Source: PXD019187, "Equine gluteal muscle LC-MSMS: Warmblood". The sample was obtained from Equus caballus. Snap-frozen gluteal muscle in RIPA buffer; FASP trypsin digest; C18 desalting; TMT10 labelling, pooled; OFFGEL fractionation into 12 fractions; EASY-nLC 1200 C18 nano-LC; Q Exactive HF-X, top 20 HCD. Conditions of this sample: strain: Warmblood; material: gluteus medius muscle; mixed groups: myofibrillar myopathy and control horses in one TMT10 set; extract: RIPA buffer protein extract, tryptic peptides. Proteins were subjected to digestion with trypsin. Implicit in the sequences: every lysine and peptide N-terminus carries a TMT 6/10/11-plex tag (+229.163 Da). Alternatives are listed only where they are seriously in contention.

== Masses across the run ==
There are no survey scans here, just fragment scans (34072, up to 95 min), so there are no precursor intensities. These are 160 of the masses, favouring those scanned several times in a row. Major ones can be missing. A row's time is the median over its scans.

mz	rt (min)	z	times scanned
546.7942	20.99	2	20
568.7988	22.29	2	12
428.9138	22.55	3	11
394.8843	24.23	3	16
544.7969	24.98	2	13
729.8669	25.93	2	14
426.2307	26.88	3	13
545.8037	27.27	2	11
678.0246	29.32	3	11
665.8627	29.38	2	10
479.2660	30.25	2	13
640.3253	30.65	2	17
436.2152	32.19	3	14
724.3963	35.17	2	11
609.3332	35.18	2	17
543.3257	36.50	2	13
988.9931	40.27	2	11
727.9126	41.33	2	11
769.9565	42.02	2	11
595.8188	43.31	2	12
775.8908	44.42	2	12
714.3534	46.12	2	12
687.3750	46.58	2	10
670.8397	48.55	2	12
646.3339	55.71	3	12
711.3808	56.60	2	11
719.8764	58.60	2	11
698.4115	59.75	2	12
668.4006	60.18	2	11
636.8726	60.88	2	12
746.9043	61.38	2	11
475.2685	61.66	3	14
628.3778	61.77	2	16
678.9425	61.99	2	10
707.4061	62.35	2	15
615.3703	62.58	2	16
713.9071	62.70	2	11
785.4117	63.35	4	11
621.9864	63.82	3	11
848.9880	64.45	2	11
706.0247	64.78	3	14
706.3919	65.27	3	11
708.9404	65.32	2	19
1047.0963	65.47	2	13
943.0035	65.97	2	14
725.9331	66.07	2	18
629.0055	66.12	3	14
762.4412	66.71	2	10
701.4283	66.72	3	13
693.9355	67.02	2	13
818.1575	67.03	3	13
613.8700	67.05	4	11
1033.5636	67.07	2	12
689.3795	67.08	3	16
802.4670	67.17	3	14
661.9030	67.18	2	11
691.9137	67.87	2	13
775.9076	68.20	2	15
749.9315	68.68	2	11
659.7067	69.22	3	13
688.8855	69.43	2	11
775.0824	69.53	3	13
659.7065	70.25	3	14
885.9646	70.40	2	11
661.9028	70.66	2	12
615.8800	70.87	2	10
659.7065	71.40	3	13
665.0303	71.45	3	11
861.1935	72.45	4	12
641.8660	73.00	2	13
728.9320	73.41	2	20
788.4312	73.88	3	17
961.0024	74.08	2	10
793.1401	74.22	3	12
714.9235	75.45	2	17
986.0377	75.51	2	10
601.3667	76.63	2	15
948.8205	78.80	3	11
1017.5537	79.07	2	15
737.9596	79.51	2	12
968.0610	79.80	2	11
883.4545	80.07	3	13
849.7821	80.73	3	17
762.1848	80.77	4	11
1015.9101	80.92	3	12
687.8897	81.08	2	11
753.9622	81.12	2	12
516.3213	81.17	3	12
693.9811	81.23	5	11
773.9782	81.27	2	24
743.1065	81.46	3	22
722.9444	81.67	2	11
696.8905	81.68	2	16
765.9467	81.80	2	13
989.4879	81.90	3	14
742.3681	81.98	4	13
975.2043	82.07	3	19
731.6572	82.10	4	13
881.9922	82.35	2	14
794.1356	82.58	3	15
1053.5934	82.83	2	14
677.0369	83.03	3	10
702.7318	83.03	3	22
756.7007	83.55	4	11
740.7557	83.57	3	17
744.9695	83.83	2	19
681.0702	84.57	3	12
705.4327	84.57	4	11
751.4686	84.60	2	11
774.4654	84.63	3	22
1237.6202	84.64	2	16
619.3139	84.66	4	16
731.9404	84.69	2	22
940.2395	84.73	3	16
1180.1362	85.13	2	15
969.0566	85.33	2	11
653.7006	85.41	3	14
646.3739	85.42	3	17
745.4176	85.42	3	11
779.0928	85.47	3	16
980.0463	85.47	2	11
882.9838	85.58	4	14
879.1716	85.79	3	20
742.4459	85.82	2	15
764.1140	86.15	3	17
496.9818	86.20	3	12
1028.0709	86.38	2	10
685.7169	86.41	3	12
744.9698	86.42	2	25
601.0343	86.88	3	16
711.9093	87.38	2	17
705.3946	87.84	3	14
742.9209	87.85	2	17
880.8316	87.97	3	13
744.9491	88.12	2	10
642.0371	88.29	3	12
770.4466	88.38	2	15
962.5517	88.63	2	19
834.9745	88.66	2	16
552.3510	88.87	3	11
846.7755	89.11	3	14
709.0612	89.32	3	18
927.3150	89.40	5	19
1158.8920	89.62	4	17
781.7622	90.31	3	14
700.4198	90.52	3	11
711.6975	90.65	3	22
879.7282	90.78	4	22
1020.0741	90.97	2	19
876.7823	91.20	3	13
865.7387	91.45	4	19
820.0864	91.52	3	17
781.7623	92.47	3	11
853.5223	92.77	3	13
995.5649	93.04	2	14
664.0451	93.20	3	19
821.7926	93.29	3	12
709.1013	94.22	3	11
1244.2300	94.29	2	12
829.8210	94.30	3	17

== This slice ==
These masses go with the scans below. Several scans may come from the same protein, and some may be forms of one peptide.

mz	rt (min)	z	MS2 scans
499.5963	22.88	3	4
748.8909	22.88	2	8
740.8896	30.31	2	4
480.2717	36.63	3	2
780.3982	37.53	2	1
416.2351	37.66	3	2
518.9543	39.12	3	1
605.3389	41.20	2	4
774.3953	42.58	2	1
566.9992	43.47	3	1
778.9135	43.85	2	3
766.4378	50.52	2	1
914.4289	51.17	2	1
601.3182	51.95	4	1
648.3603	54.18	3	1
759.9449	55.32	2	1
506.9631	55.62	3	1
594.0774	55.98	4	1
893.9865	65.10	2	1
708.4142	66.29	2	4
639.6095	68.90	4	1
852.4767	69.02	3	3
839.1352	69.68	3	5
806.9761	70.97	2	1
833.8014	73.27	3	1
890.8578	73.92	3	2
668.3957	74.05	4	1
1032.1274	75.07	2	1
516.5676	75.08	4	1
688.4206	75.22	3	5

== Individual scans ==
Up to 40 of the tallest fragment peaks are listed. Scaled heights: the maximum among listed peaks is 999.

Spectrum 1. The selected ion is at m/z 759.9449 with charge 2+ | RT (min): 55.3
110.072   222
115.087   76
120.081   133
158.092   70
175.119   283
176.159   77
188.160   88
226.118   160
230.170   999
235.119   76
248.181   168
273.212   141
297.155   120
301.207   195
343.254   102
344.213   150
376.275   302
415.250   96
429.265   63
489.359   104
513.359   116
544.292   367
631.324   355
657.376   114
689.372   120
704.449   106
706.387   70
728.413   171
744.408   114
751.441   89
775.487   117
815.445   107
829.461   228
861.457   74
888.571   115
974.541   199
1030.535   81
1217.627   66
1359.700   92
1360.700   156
Assignment: NATDIASQIK
Assignment confidence: high
Source protein: Nebulin (NEB, F6U1P4)
Assignments: 230.17 cleaved tag, 344.21 b1, 376.28 y1, 415.25 b2, 489.36 y2, 631.32 b4, 704.45 y4, 744.41 b5, 751.44 prec-NH3++, 775.49 y5, 815.45 b6, 888.57 y6, 1030.54 b8
Likely interfering peptide: AQDLATPQAFAR/2 at m/z 759.41, with 175.12 y1, 429.27 b2, 544.29 b3, 657.38 b4, 689.37 y6, 728.41 b5, 829.46 b6, 861.46 y8, 974.54 y9, 1217.63 y11

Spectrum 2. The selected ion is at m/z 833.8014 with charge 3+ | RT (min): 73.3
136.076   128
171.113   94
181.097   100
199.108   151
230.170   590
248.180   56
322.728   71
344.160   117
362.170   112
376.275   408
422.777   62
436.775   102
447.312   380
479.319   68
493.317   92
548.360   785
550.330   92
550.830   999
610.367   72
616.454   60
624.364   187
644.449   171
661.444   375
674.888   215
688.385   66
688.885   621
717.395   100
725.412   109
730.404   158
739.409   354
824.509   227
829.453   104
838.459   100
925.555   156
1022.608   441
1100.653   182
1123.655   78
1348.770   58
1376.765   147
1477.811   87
Assignment: GKPMLDFETPTYITAK
Assignment confidence: high
Source protein: Nebulin (NEB, F6U1P4)
Assignments: 136.08 Imm-Y, 171.11 int TP-CO, 181.10 int TP-H2O, 199.11 int TP, 230.17 cleaved tag, 322.73 b2++, 344.16 int PTY-H2O, 362.17 int PTY, 376.28 y1, 436.78 b4++, 447.31 y2, 493.32 b5++, 548.36 y3, 550.83 b6++, 616.45 a2, 624.36 b7++, 644.45 b2, 661.44 y4, 688.89 b8++, 730.40 b9-H2O++, 739.41 b9++, 824.51 y5, 829.45 b11-H2O++, 838.46 b11++, 925.56 y6, 1022.61 y7, 1100.65 b6, 1123.66 y8, 1348.77 a8, 1376.77 b8, 1477.81 b9

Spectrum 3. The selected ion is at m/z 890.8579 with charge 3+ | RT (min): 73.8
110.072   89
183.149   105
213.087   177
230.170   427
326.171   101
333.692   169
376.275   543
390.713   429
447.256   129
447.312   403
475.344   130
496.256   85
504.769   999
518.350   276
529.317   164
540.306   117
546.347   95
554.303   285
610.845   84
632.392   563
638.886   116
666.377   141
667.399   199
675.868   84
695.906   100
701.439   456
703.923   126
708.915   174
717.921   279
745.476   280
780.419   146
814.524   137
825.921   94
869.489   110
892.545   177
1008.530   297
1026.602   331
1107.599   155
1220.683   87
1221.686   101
Assignment: YKEVIGQGTPIPDLPEVK
Assignment confidence: high
Source protein: Nebulin (NEB, F6U1P4)
Assignments: 230.17 cleaved tag, 326.17 int IPD, 376.28 y1, 475.34 y2, 546.35 b5++, 638.89 b7++, 667.40 b8++, 701.44 y4, 708.92 b9-H2O++, 717.92 b9++, 814.52 y5, 1026.60 y7
Likely interfering peptide: LGEHNIDVLEGNEQFINAAK/3 at m/z 890.48, with 447.31 y2, 518.35 y3, 529.32 b3, 632.39 y4, 666.38 b4, 745.48 y5, 780.42 b5, 892.55 y6, 1008.53 b7, 1107.60 b8, 1220.68 b9

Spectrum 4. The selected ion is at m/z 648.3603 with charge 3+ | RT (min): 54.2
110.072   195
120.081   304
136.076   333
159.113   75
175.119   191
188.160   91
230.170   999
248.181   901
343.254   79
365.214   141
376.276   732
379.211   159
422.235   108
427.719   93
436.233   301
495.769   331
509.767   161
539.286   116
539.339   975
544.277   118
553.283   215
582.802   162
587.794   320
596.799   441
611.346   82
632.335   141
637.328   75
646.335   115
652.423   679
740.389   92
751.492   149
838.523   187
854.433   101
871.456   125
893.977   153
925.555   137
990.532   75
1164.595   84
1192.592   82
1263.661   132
Assignment: RNQENFSSVLYK
Assignment confidence: high
Source protein: Nebulin (NEB, F6U1P4)
Assignments: 120.08 Imm-F, 136.08 Imm-Y, 230.17 cleaved tag, 376.28 y1, 379.21 b4++, 427.72 b5-NH3++, 436.23 b5++, 509.77 b6++, 539.34 y2, 544.28 b7-H2O++, 553.28 b7++, 587.79 b8-H2O++, 596.80 b8++, 611.35 b3-NH3, 637.33 b9-H2O++, 646.34 b9++, 652.42 y3, 740.39 b4-NH3, 751.49 y4, 838.52 y5, 854.43 b5-NH3, 871.46 b5, 925.56 y6, 1164.60 a8, 1192.59 b8

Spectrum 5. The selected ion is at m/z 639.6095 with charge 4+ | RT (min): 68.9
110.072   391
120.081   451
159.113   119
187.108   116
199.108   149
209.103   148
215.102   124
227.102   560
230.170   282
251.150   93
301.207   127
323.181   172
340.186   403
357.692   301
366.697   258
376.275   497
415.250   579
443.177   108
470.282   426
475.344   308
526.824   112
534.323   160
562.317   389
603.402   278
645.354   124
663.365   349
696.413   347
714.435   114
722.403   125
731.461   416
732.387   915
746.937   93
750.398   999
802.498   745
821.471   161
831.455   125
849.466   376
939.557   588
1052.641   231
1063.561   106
Assignment: ANFTSVVDTPEIIHAQQVK
Assignment confidence: high
Source protein: Nebulin (NEB, F6U1P4)
Assignments: 110.07 Imm-H, 120.08 Imm-F, 159.11 int SV-CO, 187.11 int SV, 199.11 int TP, 209.10 int HA, 215.10 int VD, 227.10 int PE, 230.17 cleaved tag, 251.15 int IH, 301.21 b1, 340.19 int PEI, 376.28 y1, 415.25 b2, 443.18 int DTPE, 470.28 y6++, 475.34 y2, 526.82 y7++, 534.32 a3, 562.32 b3, 603.40 y3, 645.35 b4-H2O, 663.37 b4, 696.41 y10++, 714.44 y4-NH3, 722.40 a5, 731.46 y4, 732.39 b5-H2O, 746.94 y11++, 750.40 b5, 802.50 y5, 821.47 a6, 831.46 b6-H2O, 849.47 b6, 939.56 y6, 1052.64 y7, 1063.56 b8

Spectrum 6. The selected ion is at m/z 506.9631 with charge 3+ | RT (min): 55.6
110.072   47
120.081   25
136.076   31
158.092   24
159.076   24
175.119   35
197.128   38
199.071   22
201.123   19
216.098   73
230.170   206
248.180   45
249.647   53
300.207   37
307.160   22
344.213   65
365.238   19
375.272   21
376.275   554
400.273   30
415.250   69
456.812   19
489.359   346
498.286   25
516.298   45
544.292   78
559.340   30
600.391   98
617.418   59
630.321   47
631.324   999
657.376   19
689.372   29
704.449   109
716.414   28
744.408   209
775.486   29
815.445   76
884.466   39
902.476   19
Same neutral mass as scan 1, in a different charge state and at about the same time. Recurring here: that scan's b2, b4, b5, b6, y1, y2, y4 and y5.
Assignment: NATDIASQIK
Assignment confidence: high
Source protein: Nebulin (NEB, F6U1P4)
Assignments: 159.08 int AS, 216.10 int SQ, 230.17 cleaved tag, 344.21 b1, 376.28 y1, 415.25 b2, 489.36 y2, 498.29 b3-H2O, 516.30 b3, 600.39 y3-NH3, 617.42 y3, 631.32 b4, 704.45 y4, 716.41 a5, 744.41 b5, 775.49 y5, 815.45 b6, 884.47 b7-H2O, 902.48 b7

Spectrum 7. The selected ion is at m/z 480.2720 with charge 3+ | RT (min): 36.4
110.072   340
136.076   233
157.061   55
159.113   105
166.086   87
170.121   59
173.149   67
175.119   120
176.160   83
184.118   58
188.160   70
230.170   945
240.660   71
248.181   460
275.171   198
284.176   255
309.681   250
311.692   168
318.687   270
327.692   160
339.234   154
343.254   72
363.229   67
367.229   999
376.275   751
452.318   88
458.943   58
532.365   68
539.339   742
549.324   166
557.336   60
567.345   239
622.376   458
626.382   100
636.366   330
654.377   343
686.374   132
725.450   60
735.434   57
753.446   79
Assignment: HISSVM[+15.9949]YK
Assignment confidence: high
Source protein: Nebulin (NEB, F6U1P4)
Assignments: 110.07 Imm-H, 136.08 Imm-Y, 184.12 b1++, 230.17 cleaved tag, 240.66 b2++, 275.17 b3-H2O++, 284.18 b3++, 318.69 b4-H2O++, 327.69 b4++, 339.23 a1, 367.23 b1, 376.28 y1, 452.32 a2, 458.94 prec-CH4SO+++, 539.34 y2, 567.35 b3, 622.38 y3-CH4SO, 626.38 a4, 636.37 b4-H2O, 654.38 b4, 686.37 y3, 725.45 a5, 735.43 b5-H2O, 753.45 b5

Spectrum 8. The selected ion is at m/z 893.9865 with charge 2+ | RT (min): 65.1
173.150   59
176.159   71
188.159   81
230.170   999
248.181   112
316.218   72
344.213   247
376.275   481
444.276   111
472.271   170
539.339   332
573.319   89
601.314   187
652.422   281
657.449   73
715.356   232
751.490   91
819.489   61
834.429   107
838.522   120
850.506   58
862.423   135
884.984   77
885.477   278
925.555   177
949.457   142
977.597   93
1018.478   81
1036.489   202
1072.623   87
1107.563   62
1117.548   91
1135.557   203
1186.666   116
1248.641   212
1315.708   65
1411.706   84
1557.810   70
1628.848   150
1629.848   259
Against scan 4, the neutral mass is about 156.10 Da lighter. The peaks in common include scan 4's y1, y2, y3, y4, y5 and y6. Shifted by that mass: that scan's b5 to 715.36 (b4 here), b8 to 1036.49 (b7 here).
Assignment: NQENFSSVLYK
Assignment confidence: high
Source protein: Nebulin (NEB, F6U1P4)
Assignments: 230.17 cleaved tag, 316.22 a1, 344.21 b1, 376.28 y1, 444.28 a2, 472.27 b2, 539.34 y2, 573.32 a3, 601.31 b3, 652.42 y3, 715.36 b4, 751.49 y4, 834.43 a5, 838.52 y5, 862.42 b5, 884.98 prec-H2O++, 885.48 prec-NH3++, 925.56 y6, 949.46 b6, 1018.48 b7-H2O, 1036.49 b7, 1072.62 y7, 1107.56 a8, 1117.55 b8-H2O, 1135.56 b8, 1186.67 y8, 1248.64 b9, 1315.71 y9, 1411.71 b10

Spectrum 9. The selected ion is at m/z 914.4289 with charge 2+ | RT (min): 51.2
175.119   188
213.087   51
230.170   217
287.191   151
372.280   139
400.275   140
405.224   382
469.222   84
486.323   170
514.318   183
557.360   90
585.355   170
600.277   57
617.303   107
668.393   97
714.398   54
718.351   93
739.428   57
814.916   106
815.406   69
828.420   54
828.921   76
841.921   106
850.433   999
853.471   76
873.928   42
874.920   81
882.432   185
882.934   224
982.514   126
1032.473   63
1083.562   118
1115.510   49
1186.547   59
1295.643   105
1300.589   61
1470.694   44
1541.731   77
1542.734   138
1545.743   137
Assignment: GLNAM[+15.9949]ANETPDFM[+15.9949]R
Assignment confidence: fairly high
Source protein: Nebulin (NEB, F6U1P4)
Assignments: 175.12 y1, 230.17 cleaved tag, 287.19 b1, 372.28 a2, 400.28 b2, 405.22 y3-CH4SO, 469.22 y3, 486.32 a3, 514.32 b3, 557.36 a4, 585.36 b4, 617.30 y5-CH4SO, 668.39 b5-CH4SO, 718.35 y6-CH4SO, 739.43 b6-CH4SO, 853.47 b7-CH4SO, 882.43 prec-CH4SO++, 882.93 prec-CH4SO++ M+1, 982.51 b8-CH4SO, 1032.47 y9-CH4SO, 1083.56 b9-CH4SO, 1295.64 b11-CH4SO

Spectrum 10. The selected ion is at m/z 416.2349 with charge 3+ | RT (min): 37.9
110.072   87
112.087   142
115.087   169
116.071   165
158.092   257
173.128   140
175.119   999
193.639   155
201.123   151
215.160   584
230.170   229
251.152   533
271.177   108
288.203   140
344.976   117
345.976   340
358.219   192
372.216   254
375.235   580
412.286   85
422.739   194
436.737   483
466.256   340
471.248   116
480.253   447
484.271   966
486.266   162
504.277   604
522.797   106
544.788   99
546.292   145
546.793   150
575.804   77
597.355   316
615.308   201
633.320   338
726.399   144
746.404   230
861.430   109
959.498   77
Assignment: RDLEESIR
Assignment confidence: high
Source protein: Nebulin (NEB, F6U1P4)
Assignments: 112.09 Imm-R-NH3, 158.09 y1-NH3, 173.13 int SI-CO, 175.12 y1, 193.64 b1++, 201.12 int SI, 230.17 cleaved tag, 251.15 b2++, 271.18 y2-NH3, 288.20 y2, 372.22 b4++, 375.24 y3, 436.74 b5++, 471.25 b6-H2O++, 480.25 b6++, 484.27 b2-NH3, 486.27 y4-H2O, 504.28 y4, 597.36 b3-NH3, 615.31 y5-H2O, 633.32 y5, 726.40 b4-NH3, 746.40 y6, 861.43 y7, 959.50 b6

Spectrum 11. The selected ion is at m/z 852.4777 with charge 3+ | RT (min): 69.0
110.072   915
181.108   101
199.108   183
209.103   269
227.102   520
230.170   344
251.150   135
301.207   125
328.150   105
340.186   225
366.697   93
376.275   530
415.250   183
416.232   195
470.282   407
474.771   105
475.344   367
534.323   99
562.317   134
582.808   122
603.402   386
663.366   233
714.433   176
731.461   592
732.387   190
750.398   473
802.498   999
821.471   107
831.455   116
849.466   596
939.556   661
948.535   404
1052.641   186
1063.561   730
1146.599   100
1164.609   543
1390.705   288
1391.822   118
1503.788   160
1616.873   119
The same neutral mass as scan 5, in a different charge state and at about the same time. Shared peaks include scan 5's y1, y2, y3, y4, y5, y6, y6++ and y7.
Assignment: ANFTSVVDTPEIIHAQQVK
Assignment confidence: high
Source protein: Nebulin (NEB, F6U1P4)
Assignments: 110.07 Imm-H, 181.11 int HA-CO, 199.11 int TP, 209.10 int HA, 227.10 int PE, 230.17 cleaved tag, 251.15 int IH, 301.21 b1, 328.15 int TPE, 340.19 int PEI, 376.28 y1, 415.25 b2, 470.28 y6++, 475.34 y2, 534.32 a3, 562.32 b3, 603.40 y3, 663.37 b4, 714.43 y4-NH3, 731.46 y4, 732.39 b5-H2O, 750.40 b5, 802.50 y5, 821.47 a6, 831.46 b6-H2O, 849.47 b6, 939.56 y6, 948.54 b7, 1052.64 y7, 1063.56 b8, 1146.60 b9-H2O, 1164.61 b9, 1390.71 b11, 1391.82 y10, 1503.79 b12, 1616.87 b13

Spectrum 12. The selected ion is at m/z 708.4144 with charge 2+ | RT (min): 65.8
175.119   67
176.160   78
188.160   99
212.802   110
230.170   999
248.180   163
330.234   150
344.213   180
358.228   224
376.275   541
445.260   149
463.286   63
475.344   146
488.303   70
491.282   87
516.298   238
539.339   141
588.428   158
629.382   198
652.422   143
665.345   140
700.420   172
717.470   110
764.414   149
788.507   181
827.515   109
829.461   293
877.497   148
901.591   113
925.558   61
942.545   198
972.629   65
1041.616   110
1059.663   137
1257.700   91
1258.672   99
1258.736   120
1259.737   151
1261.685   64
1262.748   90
Relative to scan 8, the neutral mass is about 371.14 Da lighter. Shared peaks include that scan's b1, y1, y2, y3 and y6. Moved by the same mass: that scan's b5 to 491.28 (b2 here), b7 to 665.35 (b4 here), b8 to 764.41 (b5 here), b9 to 877.50 (b6 here).
Assignment: NFSSVLYK
Assignment confidence: high
Source protein: Nebulin (NEB, F6U1P4)
Assignments: 230.17 cleaved tag, 344.21 b1, 376.28 y1, 463.29 y6++, 491.28 b2, 539.34 y2, 652.42 y3, 665.35 b4, 764.41 b5, 877.50 b6, 925.56 y6
Likely interfering peptide: QSALAELVK/2 at m/z 708.94, with 445.26 b2, 475.34 y2, 516.30 b3, 588.43 y3, 629.38 b4, 700.42 b5, 717.47 y4, 788.51 y5, 829.46 b6, 901.59 y6, 942.55 b7, 972.63 y7, 1041.62 b8, 1059.66 y8

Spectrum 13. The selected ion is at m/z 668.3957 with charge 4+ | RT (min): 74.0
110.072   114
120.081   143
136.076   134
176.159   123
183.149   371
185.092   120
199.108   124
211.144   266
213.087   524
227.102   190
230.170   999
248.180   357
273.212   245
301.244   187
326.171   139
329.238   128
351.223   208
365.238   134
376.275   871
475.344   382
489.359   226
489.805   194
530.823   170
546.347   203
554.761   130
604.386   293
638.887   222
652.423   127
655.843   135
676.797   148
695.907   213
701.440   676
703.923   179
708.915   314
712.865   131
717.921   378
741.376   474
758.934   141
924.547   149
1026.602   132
Same neutral mass as scan 3, at another charge and at about the same time. Recurring here: scan 3's b5++, b7++, b9++, y1, y2, y4 and y7.
Assignment: YKEVIGQGTPIPDLPEVK
Assignment confidence: high
Source protein: Nebulin (NEB, F6U1P4)
Assignments: 136.08 Imm-Y, 230.17 cleaved tag, 326.17 int IPD, 351.22 y4++, 365.24 a1, 376.28 y1, 475.34 y2, 489.81 b4++, 546.35 b5++, 604.39 y3, 638.89 b7++, 701.44 y4, 708.92 b9-H2O++, 717.92 b9++, 1026.60 y7

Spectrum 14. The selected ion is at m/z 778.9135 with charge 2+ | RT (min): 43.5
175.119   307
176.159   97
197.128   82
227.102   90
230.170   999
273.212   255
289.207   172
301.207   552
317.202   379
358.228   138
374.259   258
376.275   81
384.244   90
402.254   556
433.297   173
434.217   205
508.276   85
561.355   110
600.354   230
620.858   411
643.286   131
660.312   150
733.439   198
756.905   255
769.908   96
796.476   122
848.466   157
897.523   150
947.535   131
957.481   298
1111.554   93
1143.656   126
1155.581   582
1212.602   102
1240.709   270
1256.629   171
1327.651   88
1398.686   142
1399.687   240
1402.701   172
Assignment: ATPTPVTPEMQR
Assignment confidence: high
Source protein: Nebulin (NEB, F6U1P4)
Assignments: 175.12 y1, 197.13 int PV, 227.10 int PE, 230.17 cleaved tag, 273.21 a1, 301.21 b1, 374.26 a2, 384.24 b2-H2O, 402.25 b2, 434.22 y3, 600.35 b4, 643.29 y5-NH3, 660.31 y5, 769.91 prec-H2O++, 796.48 b6, 897.52 b7, 957.48 y8, 1155.58 y10, 1256.63 y11

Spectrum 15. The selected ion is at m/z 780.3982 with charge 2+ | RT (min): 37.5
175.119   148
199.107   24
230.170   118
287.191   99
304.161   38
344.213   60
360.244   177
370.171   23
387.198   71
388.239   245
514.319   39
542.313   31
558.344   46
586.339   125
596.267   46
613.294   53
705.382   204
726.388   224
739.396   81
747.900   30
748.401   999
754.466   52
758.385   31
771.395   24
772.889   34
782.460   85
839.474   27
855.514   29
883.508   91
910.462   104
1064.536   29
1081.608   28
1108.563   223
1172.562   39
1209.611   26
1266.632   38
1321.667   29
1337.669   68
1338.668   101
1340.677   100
Assignment: GTPTPVTPEM[+15.9949]ER
Assignment confidence: high
Source protein: Nebulin (NEB, F6U1P4)
Assignments: 175.12 y1, 230.17 cleaved tag, 287.19 b1, 304.16 y2, 360.24 a2, 387.20 y3-CH4SO, 388.24 b2, 558.34 a4, 586.34 b4, 613.29 y5-CH4SO, 748.40 prec-CH4SO++, 754.47 a6, 771.40 prec-H2O++, 782.46 b6, 855.51 a7, 883.51 b7, 910.46 y8-CH4SO, 1108.56 y10-CH4SO, 1172.56 y10, 1209.61 y11-CH4SO

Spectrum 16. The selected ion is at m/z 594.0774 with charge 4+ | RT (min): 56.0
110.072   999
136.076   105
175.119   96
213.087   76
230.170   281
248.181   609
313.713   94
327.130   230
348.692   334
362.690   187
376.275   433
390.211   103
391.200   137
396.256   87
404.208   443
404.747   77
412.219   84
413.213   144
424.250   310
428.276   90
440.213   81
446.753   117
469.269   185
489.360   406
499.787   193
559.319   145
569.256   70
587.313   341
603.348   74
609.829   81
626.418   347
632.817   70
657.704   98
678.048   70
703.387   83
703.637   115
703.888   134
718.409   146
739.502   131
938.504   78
Assignment: GHYHTIPDNLEQLHLK
Assignment confidence: high
Source protein: Nebulin (NEB, F6U1P4)
Assignments: 110.07 Imm-H, 136.08 Imm-Y, 213.09 int PD, 230.17 cleaved tag, 313.71 y3++, 327.13 int PDN, 362.69 b4++, 376.28 y1, 396.26 a2, 404.21 b5-H2O++, 413.21 b5++, 424.25 b2, 440.21 int IPDN, 489.36 y2, 559.32 a3, 569.26 int PDNLE, 587.31 b3, 626.42 y3, 632.82 b9++, 718.41 y10++, 739.50 y4, 938.50 b6

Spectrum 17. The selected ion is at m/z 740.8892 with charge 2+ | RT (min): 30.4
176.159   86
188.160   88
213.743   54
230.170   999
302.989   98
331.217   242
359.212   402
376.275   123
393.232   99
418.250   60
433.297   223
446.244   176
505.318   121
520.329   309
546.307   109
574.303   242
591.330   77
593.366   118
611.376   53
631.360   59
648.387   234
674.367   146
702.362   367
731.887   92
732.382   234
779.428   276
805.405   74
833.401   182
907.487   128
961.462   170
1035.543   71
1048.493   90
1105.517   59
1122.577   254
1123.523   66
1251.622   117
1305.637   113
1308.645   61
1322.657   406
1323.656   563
Assignment: ESQQMQSGK
Assignment confidence: high
Source protein: Nebulin (NEB, F6U1P4)
Assignments: 230.17 cleaved tag, 331.22 a1, 359.21 b1, 376.28 y1, 418.25 a2, 433.30 y2, 446.24 b2, 520.33 y3, 546.31 a3, 574.30 b3, 631.36 y4-NH3, 648.39 y4, 674.37 a4, 702.36 b4, 731.89 prec-H2O++, 732.38 prec-NH3++, 779.43 y5, 805.41 a5, 833.40 b5, 907.49 y6, 961.46 b6, 1035.54 y7, 1048.49 b7, 1105.52 b8, 1122.58 y8

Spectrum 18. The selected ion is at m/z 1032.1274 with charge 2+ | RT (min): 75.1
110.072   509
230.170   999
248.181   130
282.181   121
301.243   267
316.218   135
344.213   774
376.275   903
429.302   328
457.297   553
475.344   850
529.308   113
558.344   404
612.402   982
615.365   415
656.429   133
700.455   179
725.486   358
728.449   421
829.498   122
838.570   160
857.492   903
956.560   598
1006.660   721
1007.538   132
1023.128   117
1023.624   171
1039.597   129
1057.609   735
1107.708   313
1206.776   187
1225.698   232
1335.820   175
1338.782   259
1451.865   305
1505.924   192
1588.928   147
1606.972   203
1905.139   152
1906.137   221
Assignment: NLTGLEVTPALLHVK
Assignment confidence: high
Source protein: Nebulin (NEB, F6U1P4)
Assignments: 110.07 Imm-H, 230.17 cleaved tag, 282.18 int PAL, 316.22 a1, 344.21 b1, 376.28 y1, 429.30 a2, 457.30 b2, 475.34 y2, 558.34 b3, 612.40 y3, 615.37 b4, 700.46 a5, 725.49 y4, 728.45 b5, 829.50 a6, 838.57 y5, 857.49 b6, 956.56 b7, 1006.66 y7, 1023.13 prec-H2O++, 1023.62 prec-NH3++, 1039.60 b8-H2O, 1057.61 b8, 1107.71 y8, 1206.78 y9, 1225.70 b10, 1335.82 y10, 1338.78 b11, 1451.87 b12, 1505.92 y12, 1588.93 b13, 1606.97 y13

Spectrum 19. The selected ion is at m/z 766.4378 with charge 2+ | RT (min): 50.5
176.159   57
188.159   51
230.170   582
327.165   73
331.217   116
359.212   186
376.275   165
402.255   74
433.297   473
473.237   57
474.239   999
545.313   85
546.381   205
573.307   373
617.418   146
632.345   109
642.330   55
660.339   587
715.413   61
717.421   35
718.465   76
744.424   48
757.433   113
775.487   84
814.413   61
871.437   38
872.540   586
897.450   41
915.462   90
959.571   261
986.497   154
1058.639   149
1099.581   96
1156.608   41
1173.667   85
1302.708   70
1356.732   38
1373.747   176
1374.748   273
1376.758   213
Assignment: EDVSPGTAIGK
Assignment confidence: high
Source protein: Nebulin (NEB, F6U1P4)
Assignments: 230.17 cleaved tag, 327.17 int PGTA, 331.22 a1, 359.21 b1, 376.28 y1, 433.30 y2, 474.24 b2, 545.31 a3, 546.38 y3, 573.31 b3, 617.42 y4, 632.35 a4, 642.33 b4-H2O, 660.34 b4, 718.47 y5, 757.43 prec-H2O++, 775.49 y6, 814.41 b6, 872.54 y7, 897.45 b7-H2O, 915.46 b7, 959.57 y8, 986.50 b8, 1058.64 y9, 1099.58 b9, 1156.61 b10, 1173.67 y10

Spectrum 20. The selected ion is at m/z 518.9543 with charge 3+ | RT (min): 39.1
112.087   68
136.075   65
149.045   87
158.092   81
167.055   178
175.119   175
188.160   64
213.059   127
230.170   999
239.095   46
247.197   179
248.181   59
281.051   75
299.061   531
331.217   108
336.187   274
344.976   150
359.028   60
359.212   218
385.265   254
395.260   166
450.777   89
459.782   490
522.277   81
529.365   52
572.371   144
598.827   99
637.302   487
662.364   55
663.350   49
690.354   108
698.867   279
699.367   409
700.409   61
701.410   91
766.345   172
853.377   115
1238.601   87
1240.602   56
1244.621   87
Assignment: EYDESIKGR
Assignment confidence: high
Source protein: Nebulin (NEB, F6U1P4)
Assignments: 112.09 Imm-R-NH3, 136.08 Imm-Y, 158.09 y1-NH3, 175.12 y1, 230.17 cleaved tag, 331.22 a1, 359.21 b1, 395.26 y5++, 450.78 y6-H2O++, 459.78 y6++, 522.28 b2, 572.37 y3-NH3, 598.83 y8++, 637.30 b3, 662.36 b7++, 766.35 b4, 853.38 b5

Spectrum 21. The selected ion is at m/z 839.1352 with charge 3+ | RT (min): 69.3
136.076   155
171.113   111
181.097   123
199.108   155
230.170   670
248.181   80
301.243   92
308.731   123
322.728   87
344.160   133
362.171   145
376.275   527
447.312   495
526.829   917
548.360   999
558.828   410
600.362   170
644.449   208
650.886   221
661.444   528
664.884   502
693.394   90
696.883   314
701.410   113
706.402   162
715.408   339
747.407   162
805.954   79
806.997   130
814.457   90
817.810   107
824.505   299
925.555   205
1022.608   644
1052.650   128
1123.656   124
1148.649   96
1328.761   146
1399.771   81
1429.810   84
Relative to scan 2, the neutral mass is about 16.00 Da heavier. Shared peaks include scan 2's y1, y2, y3, y4, y5, y6, y7 and y8. Shifted by that mass, divided by the ion's charge: that scan's b6++ to 558.83, b8++ to 696.88, b9++ to 747.41.
Assignment: GKPM[+15.9949]LDFETPTYITAK
Assignment confidence: high
Source protein: Nebulin (NEB, F6U1P4)
Assignments: 136.08 Imm-Y, 171.11 int TP-CO, 181.10 int TP-H2O, 199.11 int TP, 230.17 cleaved tag, 322.73 b2++, 344.16 int PTY-H2O, 362.17 int PTY, 376.28 y1, 447.31 y2, 548.36 y3, 558.83 b6++, 644.45 b2, 661.44 y4, 696.88 b8++, 747.41 b9++, 817.81 prec-CH4SO+++, 824.51 y5, 925.56 y6, 1022.61 y7, 1052.65 b6-CH4SO, 1123.66 y8, 1328.76 b8-CH4SO, 1399.77 y10, 1429.81 b9-CH4SO

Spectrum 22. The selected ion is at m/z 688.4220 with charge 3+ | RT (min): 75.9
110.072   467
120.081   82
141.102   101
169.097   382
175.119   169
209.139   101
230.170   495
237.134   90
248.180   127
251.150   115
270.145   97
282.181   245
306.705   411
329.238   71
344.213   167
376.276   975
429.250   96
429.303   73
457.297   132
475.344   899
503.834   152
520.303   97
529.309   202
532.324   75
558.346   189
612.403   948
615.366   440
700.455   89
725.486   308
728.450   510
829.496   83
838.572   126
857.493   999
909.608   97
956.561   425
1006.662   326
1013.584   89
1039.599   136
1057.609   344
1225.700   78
Same neutral mass as scan 18, at another charge. Shared peaks include scan 18's b8, b10, y1, y2, y3, y4, y5 and y7.
Assignment: NLTGLEVTPALLHVK
Assignment confidence: high
Source protein: Nebulin (NEB, F6U1P4)
Assignments: 110.07 Imm-H, 141.10 int PA-CO, 169.10 int PA, 209.14 int HV-CO, 230.17 cleaved tag, 237.13 int HV, 251.15 int LH, 270.15 int TPA, 282.18 int PAL, 306.71 y3++, 344.21 b1, 376.28 y1, 429.30 a2, 457.30 b2, 475.34 y2, 503.83 y7++, 532.32 int PALLH, 558.35 b3, 612.40 y3, 615.37 b4, 700.46 a5, 725.49 y4, 728.45 b5, 829.50 a6, 838.57 y5, 857.49 b6, 909.61 y6, 956.56 b7, 1006.66 y7, 1039.60 b8-H2O, 1057.61 b8, 1225.70 b10

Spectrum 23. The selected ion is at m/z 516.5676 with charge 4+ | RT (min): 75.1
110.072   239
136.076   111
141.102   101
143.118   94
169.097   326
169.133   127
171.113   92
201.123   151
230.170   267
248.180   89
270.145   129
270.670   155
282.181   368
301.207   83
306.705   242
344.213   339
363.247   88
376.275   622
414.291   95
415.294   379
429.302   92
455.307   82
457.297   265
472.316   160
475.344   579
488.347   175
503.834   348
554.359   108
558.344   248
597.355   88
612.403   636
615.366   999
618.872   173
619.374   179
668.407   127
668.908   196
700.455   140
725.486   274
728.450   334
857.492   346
The same neutral mass as scan 18, in a different charge state and at about the same time. The peaks in common include that scan's b3, b4, b5, b6, y1, y2, y3 and y4.
Assignment: NLTGLEVTPALLHVK
Assignment confidence: high
Source protein: Nebulin (NEB, F6U1P4)
Assignments: 110.07 Imm-H, 141.10 int PA-CO, 143.12 int GL-CO, 169.10 int PA, 171.11 int GL, 201.12 int VT, 230.17 cleaved tag, 270.15 int TPA, 282.18 int PAL, 306.71 y3++, 344.21 b1, 363.25 y4++, 376.28 y1, 429.30 a2, 455.31 y6++, 457.30 b2, 475.34 y2, 503.83 y7++, 554.36 y8++, 558.34 b3, 597.36 b4-H2O, 612.40 y3, 615.37 b4, 668.41 y10++, 668.91 y10++ M+1, 700.46 a5, 725.49 y4, 728.45 b5, 857.49 b6

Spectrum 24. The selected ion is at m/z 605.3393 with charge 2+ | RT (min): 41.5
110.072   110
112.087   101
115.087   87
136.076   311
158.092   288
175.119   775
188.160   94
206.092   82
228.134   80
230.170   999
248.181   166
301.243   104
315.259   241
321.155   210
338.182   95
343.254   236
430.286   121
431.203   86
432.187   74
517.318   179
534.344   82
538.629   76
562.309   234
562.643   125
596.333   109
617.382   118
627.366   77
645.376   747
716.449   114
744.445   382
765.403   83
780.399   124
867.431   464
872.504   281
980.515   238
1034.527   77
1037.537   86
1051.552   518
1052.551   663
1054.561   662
Assignment: LSSQVQYR
Assignment confidence: high
Source protein: Nebulin (NEB, F6U1P4)
Assignments: 112.09 Imm-R-NH3, 136.08 Imm-Y, 158.09 y1-NH3, 175.12 y1, 228.13 int QV, 230.17 cleaved tag, 315.26 a1, 321.16 y2-NH3, 338.18 y2, 343.25 b1, 430.29 b2, 517.32 b3, 596.33 prec-H2O++, 617.38 a4, 627.37 b4-H2O, 645.38 b4, 716.45 a5, 744.45 b5, 780.40 y6, 867.43 y7, 872.50 b6

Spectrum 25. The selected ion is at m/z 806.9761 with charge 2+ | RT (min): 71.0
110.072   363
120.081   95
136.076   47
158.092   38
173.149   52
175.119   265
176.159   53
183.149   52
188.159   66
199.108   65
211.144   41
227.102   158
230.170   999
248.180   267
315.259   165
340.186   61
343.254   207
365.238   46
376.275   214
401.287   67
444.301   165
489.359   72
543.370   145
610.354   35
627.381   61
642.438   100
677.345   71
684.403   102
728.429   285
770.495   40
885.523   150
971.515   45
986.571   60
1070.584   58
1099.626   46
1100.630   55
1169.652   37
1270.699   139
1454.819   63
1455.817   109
Assignment: ITVVQDTPEILR
Assignment confidence: high
Source protein: Nebulin (NEB, F6U1P4)
Assignments: 158.09 y1-NH3, 175.12 y1, 230.17 cleaved tag, 315.26 a1, 340.19 int PEI, 343.25 b1, 401.29 y3, 444.30 b2, 543.37 b3, 610.35 y5-NH3, 627.38 y5, 642.44 b4, 728.43 y6, 770.50 b5, 885.52 b6, 971.52 y8, 986.57 b7, 1070.58 y9, 1169.65 y10, 1270.70 y11

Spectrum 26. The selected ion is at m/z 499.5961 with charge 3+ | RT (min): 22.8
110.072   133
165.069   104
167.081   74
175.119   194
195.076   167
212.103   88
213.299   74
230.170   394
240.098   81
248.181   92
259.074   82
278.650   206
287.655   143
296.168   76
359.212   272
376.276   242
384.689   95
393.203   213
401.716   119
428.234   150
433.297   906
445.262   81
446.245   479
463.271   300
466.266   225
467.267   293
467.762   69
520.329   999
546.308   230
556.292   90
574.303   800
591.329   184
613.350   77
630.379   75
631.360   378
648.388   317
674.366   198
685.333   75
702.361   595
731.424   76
Compared with scan 17, the neutral mass is about 16.00 Da heavier. The peaks in common include scan 17's b1, b2, b3, b4, y1, y2, y3 and y4.
Assignment: ESQQM[+15.9949]QSGK
Assignment confidence: high
Source protein: Nebulin (NEB, F6U1P4)
Assignments: 230.17 cleaved tag, 359.21 b1, 376.28 y1, 428.23 b2-H2O, 433.30 y2, 446.25 b2, 520.33 y3, 546.31 a3, 556.29 b3-H2O, 574.30 b3, 630.38 y4-H2O, 631.36 y4-NH3, 648.39 y4, 674.37 a4, 685.33 b4-NH3, 702.36 b4, 731.42 y5-CH4SO

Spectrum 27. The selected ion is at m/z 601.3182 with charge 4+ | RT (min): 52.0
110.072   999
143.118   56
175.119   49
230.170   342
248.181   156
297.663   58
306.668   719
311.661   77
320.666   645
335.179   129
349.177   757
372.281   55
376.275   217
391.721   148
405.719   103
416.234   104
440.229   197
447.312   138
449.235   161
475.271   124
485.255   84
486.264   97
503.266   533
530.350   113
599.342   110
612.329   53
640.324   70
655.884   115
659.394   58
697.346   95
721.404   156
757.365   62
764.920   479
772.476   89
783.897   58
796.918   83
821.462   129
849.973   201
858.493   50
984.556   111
Assignment: EGSHGLSMLGRPDIEM[+15.9949]AK
Assignment confidence: fairly high
Source protein: Nebulin (NEB, F6U1P4)
Assignments: 110.07 Imm-H, 230.17 cleaved tag, 311.66 b4-H2O++, 320.67 b4++, 349.18 b5++, 376.28 y1, 405.72 b6++, 416.23 b2, 440.23 b7-H2O++, 447.31 y2, 449.24 b7++, 475.27 a3, 485.26 b3-H2O, 503.27 b3, 530.35 y3-CH4SO, 612.33 a4, 640.32 b4, 659.39 y4-CH4SO, 697.35 b5, 764.92 y12-CH4SO++, 772.48 y5-CH4SO, 783.90 b13++, 796.92 y12++, 984.56 y7-CH4SO

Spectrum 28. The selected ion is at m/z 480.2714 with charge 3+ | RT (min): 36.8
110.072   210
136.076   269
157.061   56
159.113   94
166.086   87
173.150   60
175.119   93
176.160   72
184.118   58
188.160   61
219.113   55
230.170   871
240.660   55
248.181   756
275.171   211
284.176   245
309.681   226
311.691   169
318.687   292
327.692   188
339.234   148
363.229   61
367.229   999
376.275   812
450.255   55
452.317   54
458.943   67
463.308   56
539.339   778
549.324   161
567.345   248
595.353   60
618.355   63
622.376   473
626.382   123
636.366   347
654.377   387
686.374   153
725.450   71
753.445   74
Same precursor as scan 7 and at about the same time. The peaks in common include that scan's b3, b3++, b4, b4++, b5, y1, y2 and y3.
Assignment: HISSVM[+15.9949]YK
Assignment confidence: high
Source protein: Nebulin (NEB, F6U1P4)
Assignments: 110.07 Imm-H, 136.08 Imm-Y, 184.12 b1++, 230.17 cleaved tag, 240.66 b2++, 275.17 b3-H2O++, 284.18 b3++, 318.69 b4-H2O++, 327.69 b4++, 339.23 a1, 367.23 b1, 376.28 y1, 452.32 a2, 458.94 prec-CH4SO+++, 539.34 y2, 567.35 b3, 622.38 y3-CH4SO, 626.38 a4, 636.37 b4-H2O, 654.38 b4, 686.37 y3, 725.45 a5, 753.45 b5

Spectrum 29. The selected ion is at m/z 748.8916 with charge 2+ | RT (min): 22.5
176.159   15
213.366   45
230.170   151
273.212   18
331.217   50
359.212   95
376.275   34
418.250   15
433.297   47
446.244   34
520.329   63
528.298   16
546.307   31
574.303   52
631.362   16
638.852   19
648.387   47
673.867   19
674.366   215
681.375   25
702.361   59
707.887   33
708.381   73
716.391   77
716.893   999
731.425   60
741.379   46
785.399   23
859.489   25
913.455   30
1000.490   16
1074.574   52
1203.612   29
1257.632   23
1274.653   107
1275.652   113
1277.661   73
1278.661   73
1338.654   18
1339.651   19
The same neutral mass as scan 26, at another charge and at about the same time. Shared peaks include that scan's b1, b2, b3, b4, y1, y2, y3 and y4.
Assignment: ESQQM[+15.9949]QSGK
Assignment confidence: high
Source protein: Nebulin (NEB, F6U1P4)
Assignments: 230.17 cleaved tag, 331.22 a1, 359.21 b1, 376.28 y1, 418.25 a2, 433.30 y2, 446.24 b2, 520.33 y3, 546.31 a3, 574.30 b3, 631.36 y4-NH3, 648.39 y4, 674.37 a4, 702.36 b4, 716.89 prec-CH4SO++, 731.43 y5-CH4SO, 785.40 b5-CH4SO, 913.46 b6-CH4SO, 1000.49 b7-CH4SO, 1074.57 y8-CH4SO

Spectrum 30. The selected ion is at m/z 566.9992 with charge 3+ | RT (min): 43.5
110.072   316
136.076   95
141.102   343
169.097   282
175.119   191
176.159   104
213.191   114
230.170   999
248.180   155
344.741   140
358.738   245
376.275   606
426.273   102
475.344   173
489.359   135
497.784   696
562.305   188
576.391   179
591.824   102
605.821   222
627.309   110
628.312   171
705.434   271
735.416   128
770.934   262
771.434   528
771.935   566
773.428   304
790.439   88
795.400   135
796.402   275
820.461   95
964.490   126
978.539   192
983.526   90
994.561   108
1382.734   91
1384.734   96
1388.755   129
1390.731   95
Assignment: KEYDESIK
Assignment confidence: high
Source protein: Nebulin (NEB, F6U1P4)
Assignments: 136.08 Imm-Y, 230.17 cleaved tag, 358.74 b2++, 376.28 y1, 489.36 y2, 497.78 b4++, 562.31 b5++, 576.39 y3, 605.82 b6++, 705.43 y4, 820.46 y5, 983.53 y6, 994.56 b4

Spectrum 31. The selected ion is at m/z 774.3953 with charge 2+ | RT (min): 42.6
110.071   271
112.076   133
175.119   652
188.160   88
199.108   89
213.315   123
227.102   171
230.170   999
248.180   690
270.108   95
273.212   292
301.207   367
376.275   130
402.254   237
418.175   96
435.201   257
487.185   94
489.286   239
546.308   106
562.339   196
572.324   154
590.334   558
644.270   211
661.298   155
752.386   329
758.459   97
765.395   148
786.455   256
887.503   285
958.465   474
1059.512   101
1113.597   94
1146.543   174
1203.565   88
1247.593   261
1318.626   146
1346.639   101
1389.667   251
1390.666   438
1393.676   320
Assignment: ATSTPVTPEMER
Assignment confidence: high
Source protein: Nebulin (NEB, F6U1P4)
Assignments: 175.12 y1, 199.11 int TP, 227.10 int PE, 230.17 cleaved tag, 273.21 a1, 301.21 b1, 402.25 b2, 418.18 y3-NH3, 435.20 y3, 487.19 int PEME, 489.29 b3, 562.34 a4, 572.32 b4-H2O, 590.33 b4, 644.27 y5-NH3, 661.30 y5, 758.46 a6, 765.40 prec-H2O++, 786.46 b6, 887.50 b7, 958.47 y8, 1059.51 y9, 1113.60 b9, 1146.54 y10, 1247.59 y11

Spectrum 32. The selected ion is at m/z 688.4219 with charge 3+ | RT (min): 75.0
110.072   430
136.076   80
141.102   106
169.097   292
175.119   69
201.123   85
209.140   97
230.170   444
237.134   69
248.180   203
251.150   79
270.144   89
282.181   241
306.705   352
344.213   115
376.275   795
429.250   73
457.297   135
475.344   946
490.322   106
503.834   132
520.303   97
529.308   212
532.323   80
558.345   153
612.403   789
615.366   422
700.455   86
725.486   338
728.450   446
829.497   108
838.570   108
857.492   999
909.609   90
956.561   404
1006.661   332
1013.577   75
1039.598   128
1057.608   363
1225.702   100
Same precursor as scan 22. Recurring here: scan 22's y2, y3, y3++, y4, y5, y6, y7 and y7++.
Assignment: NLTGLEVTPALLHVK
Assignment confidence: high
Source protein: Nebulin (NEB, F6U1P4)
Assignments: 110.07 Imm-H, 141.10 int PA-CO, 169.10 int PA, 201.12 int VT, 209.14 int HV-CO, 230.17 cleaved tag, 237.13 int HV, 251.15 int LH, 270.14 int TPA, 282.18 int PAL, 306.71 y3++, 344.21 b1, 376.28 y1, 457.30 b2, 475.34 y2, 503.83 y7++, 532.32 int PALLH, 558.35 b3, 612.40 y3, 615.37 b4, 700.46 a5, 725.49 y4, 728.45 b5, 829.50 a6, 838.57 y5, 857.49 b6, 909.61 y6, 956.56 b7, 1006.66 y7, 1039.60 b8-H2O, 1057.61 b8, 1225.70 b10

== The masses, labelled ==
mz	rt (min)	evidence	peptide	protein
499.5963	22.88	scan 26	ESQQM[+15.9949]QSGK	NEB
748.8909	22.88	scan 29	ESQQM[+15.9949]QSGK	NEB
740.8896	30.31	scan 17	ESQQMQSGK	NEB
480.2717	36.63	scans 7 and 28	HISSVM[+15.9949]YK	NEB
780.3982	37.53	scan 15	GTPTPVTPEM[+15.9949]ER	NEB
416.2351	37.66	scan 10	RDLEESIR	NEB
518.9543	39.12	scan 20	EYDESIKGR	NEB
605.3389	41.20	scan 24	LSSQVQYR	NEB
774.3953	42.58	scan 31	ATSTPVTPEMER	NEB
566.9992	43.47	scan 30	KEYDESIK	NEB
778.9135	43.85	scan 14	ATPTPVTPEMQR	NEB
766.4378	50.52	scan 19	EDVSPGTAIGK	NEB
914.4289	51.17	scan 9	GLNAM[+15.9949]ANETPDFM[+15.9949]R	NEB
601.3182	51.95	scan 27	EGSHGLSMLGRPDIEM[+15.9949]AK	NEB
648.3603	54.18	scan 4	RNQENFSSVLYK	NEB
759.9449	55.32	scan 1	NATDIASQIK	NEB
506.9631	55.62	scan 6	NATDIASQIK	NEB
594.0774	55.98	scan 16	GHYHTIPDNLEQLHLK	NEB
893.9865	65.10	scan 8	NQENFSSVLYK	NEB
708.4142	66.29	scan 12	NFSSVLYK	NEB
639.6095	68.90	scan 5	ANFTSVVDTPEIIHAQQVK	NEB
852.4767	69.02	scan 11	ANFTSVVDTPEIIHAQQVK	NEB
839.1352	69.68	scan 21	GKPM[+15.9949]LDFETPTYITAK	NEB
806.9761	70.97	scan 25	ITVVQDTPEILR	NEB
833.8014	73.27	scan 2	GKPMLDFETPTYITAK	NEB
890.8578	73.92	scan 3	YKEVIGQGTPIPDLPEVK	NEB
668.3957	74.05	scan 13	YKEVIGQGTPIPDLPEVK	NEB
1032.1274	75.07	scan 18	NLTGLEVTPALLHVK	NEB
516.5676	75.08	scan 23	NLTGLEVTPALLHVK	NEB
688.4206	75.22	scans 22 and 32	NLTGLEVTPALLHVK	NEB

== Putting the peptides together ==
- Scans 1, 2, 3, 4, 5, 6, 7, 8, 9, 10, 11, 12, 13, 14, 15, 16, 17, 18, 19, 20, 21, 22, 23, 24, 25, 26, 27, 28, 29, 30, 31 and 32: 22 peptides of Nebulin (NEB, F6U1P4). These scans cover residues 6979-6996, 7001-7008, 7088-7103, 7123-7147, 7151-7175, 7188-7195, 7235-7248, 7251-7260, 7270-7288, 7342-7353, 7360-7378, 7397-7414, 7422-7429, 7449-7460, 7466-7477, 7714-7725 and 7776-7787 of its 8067 residues.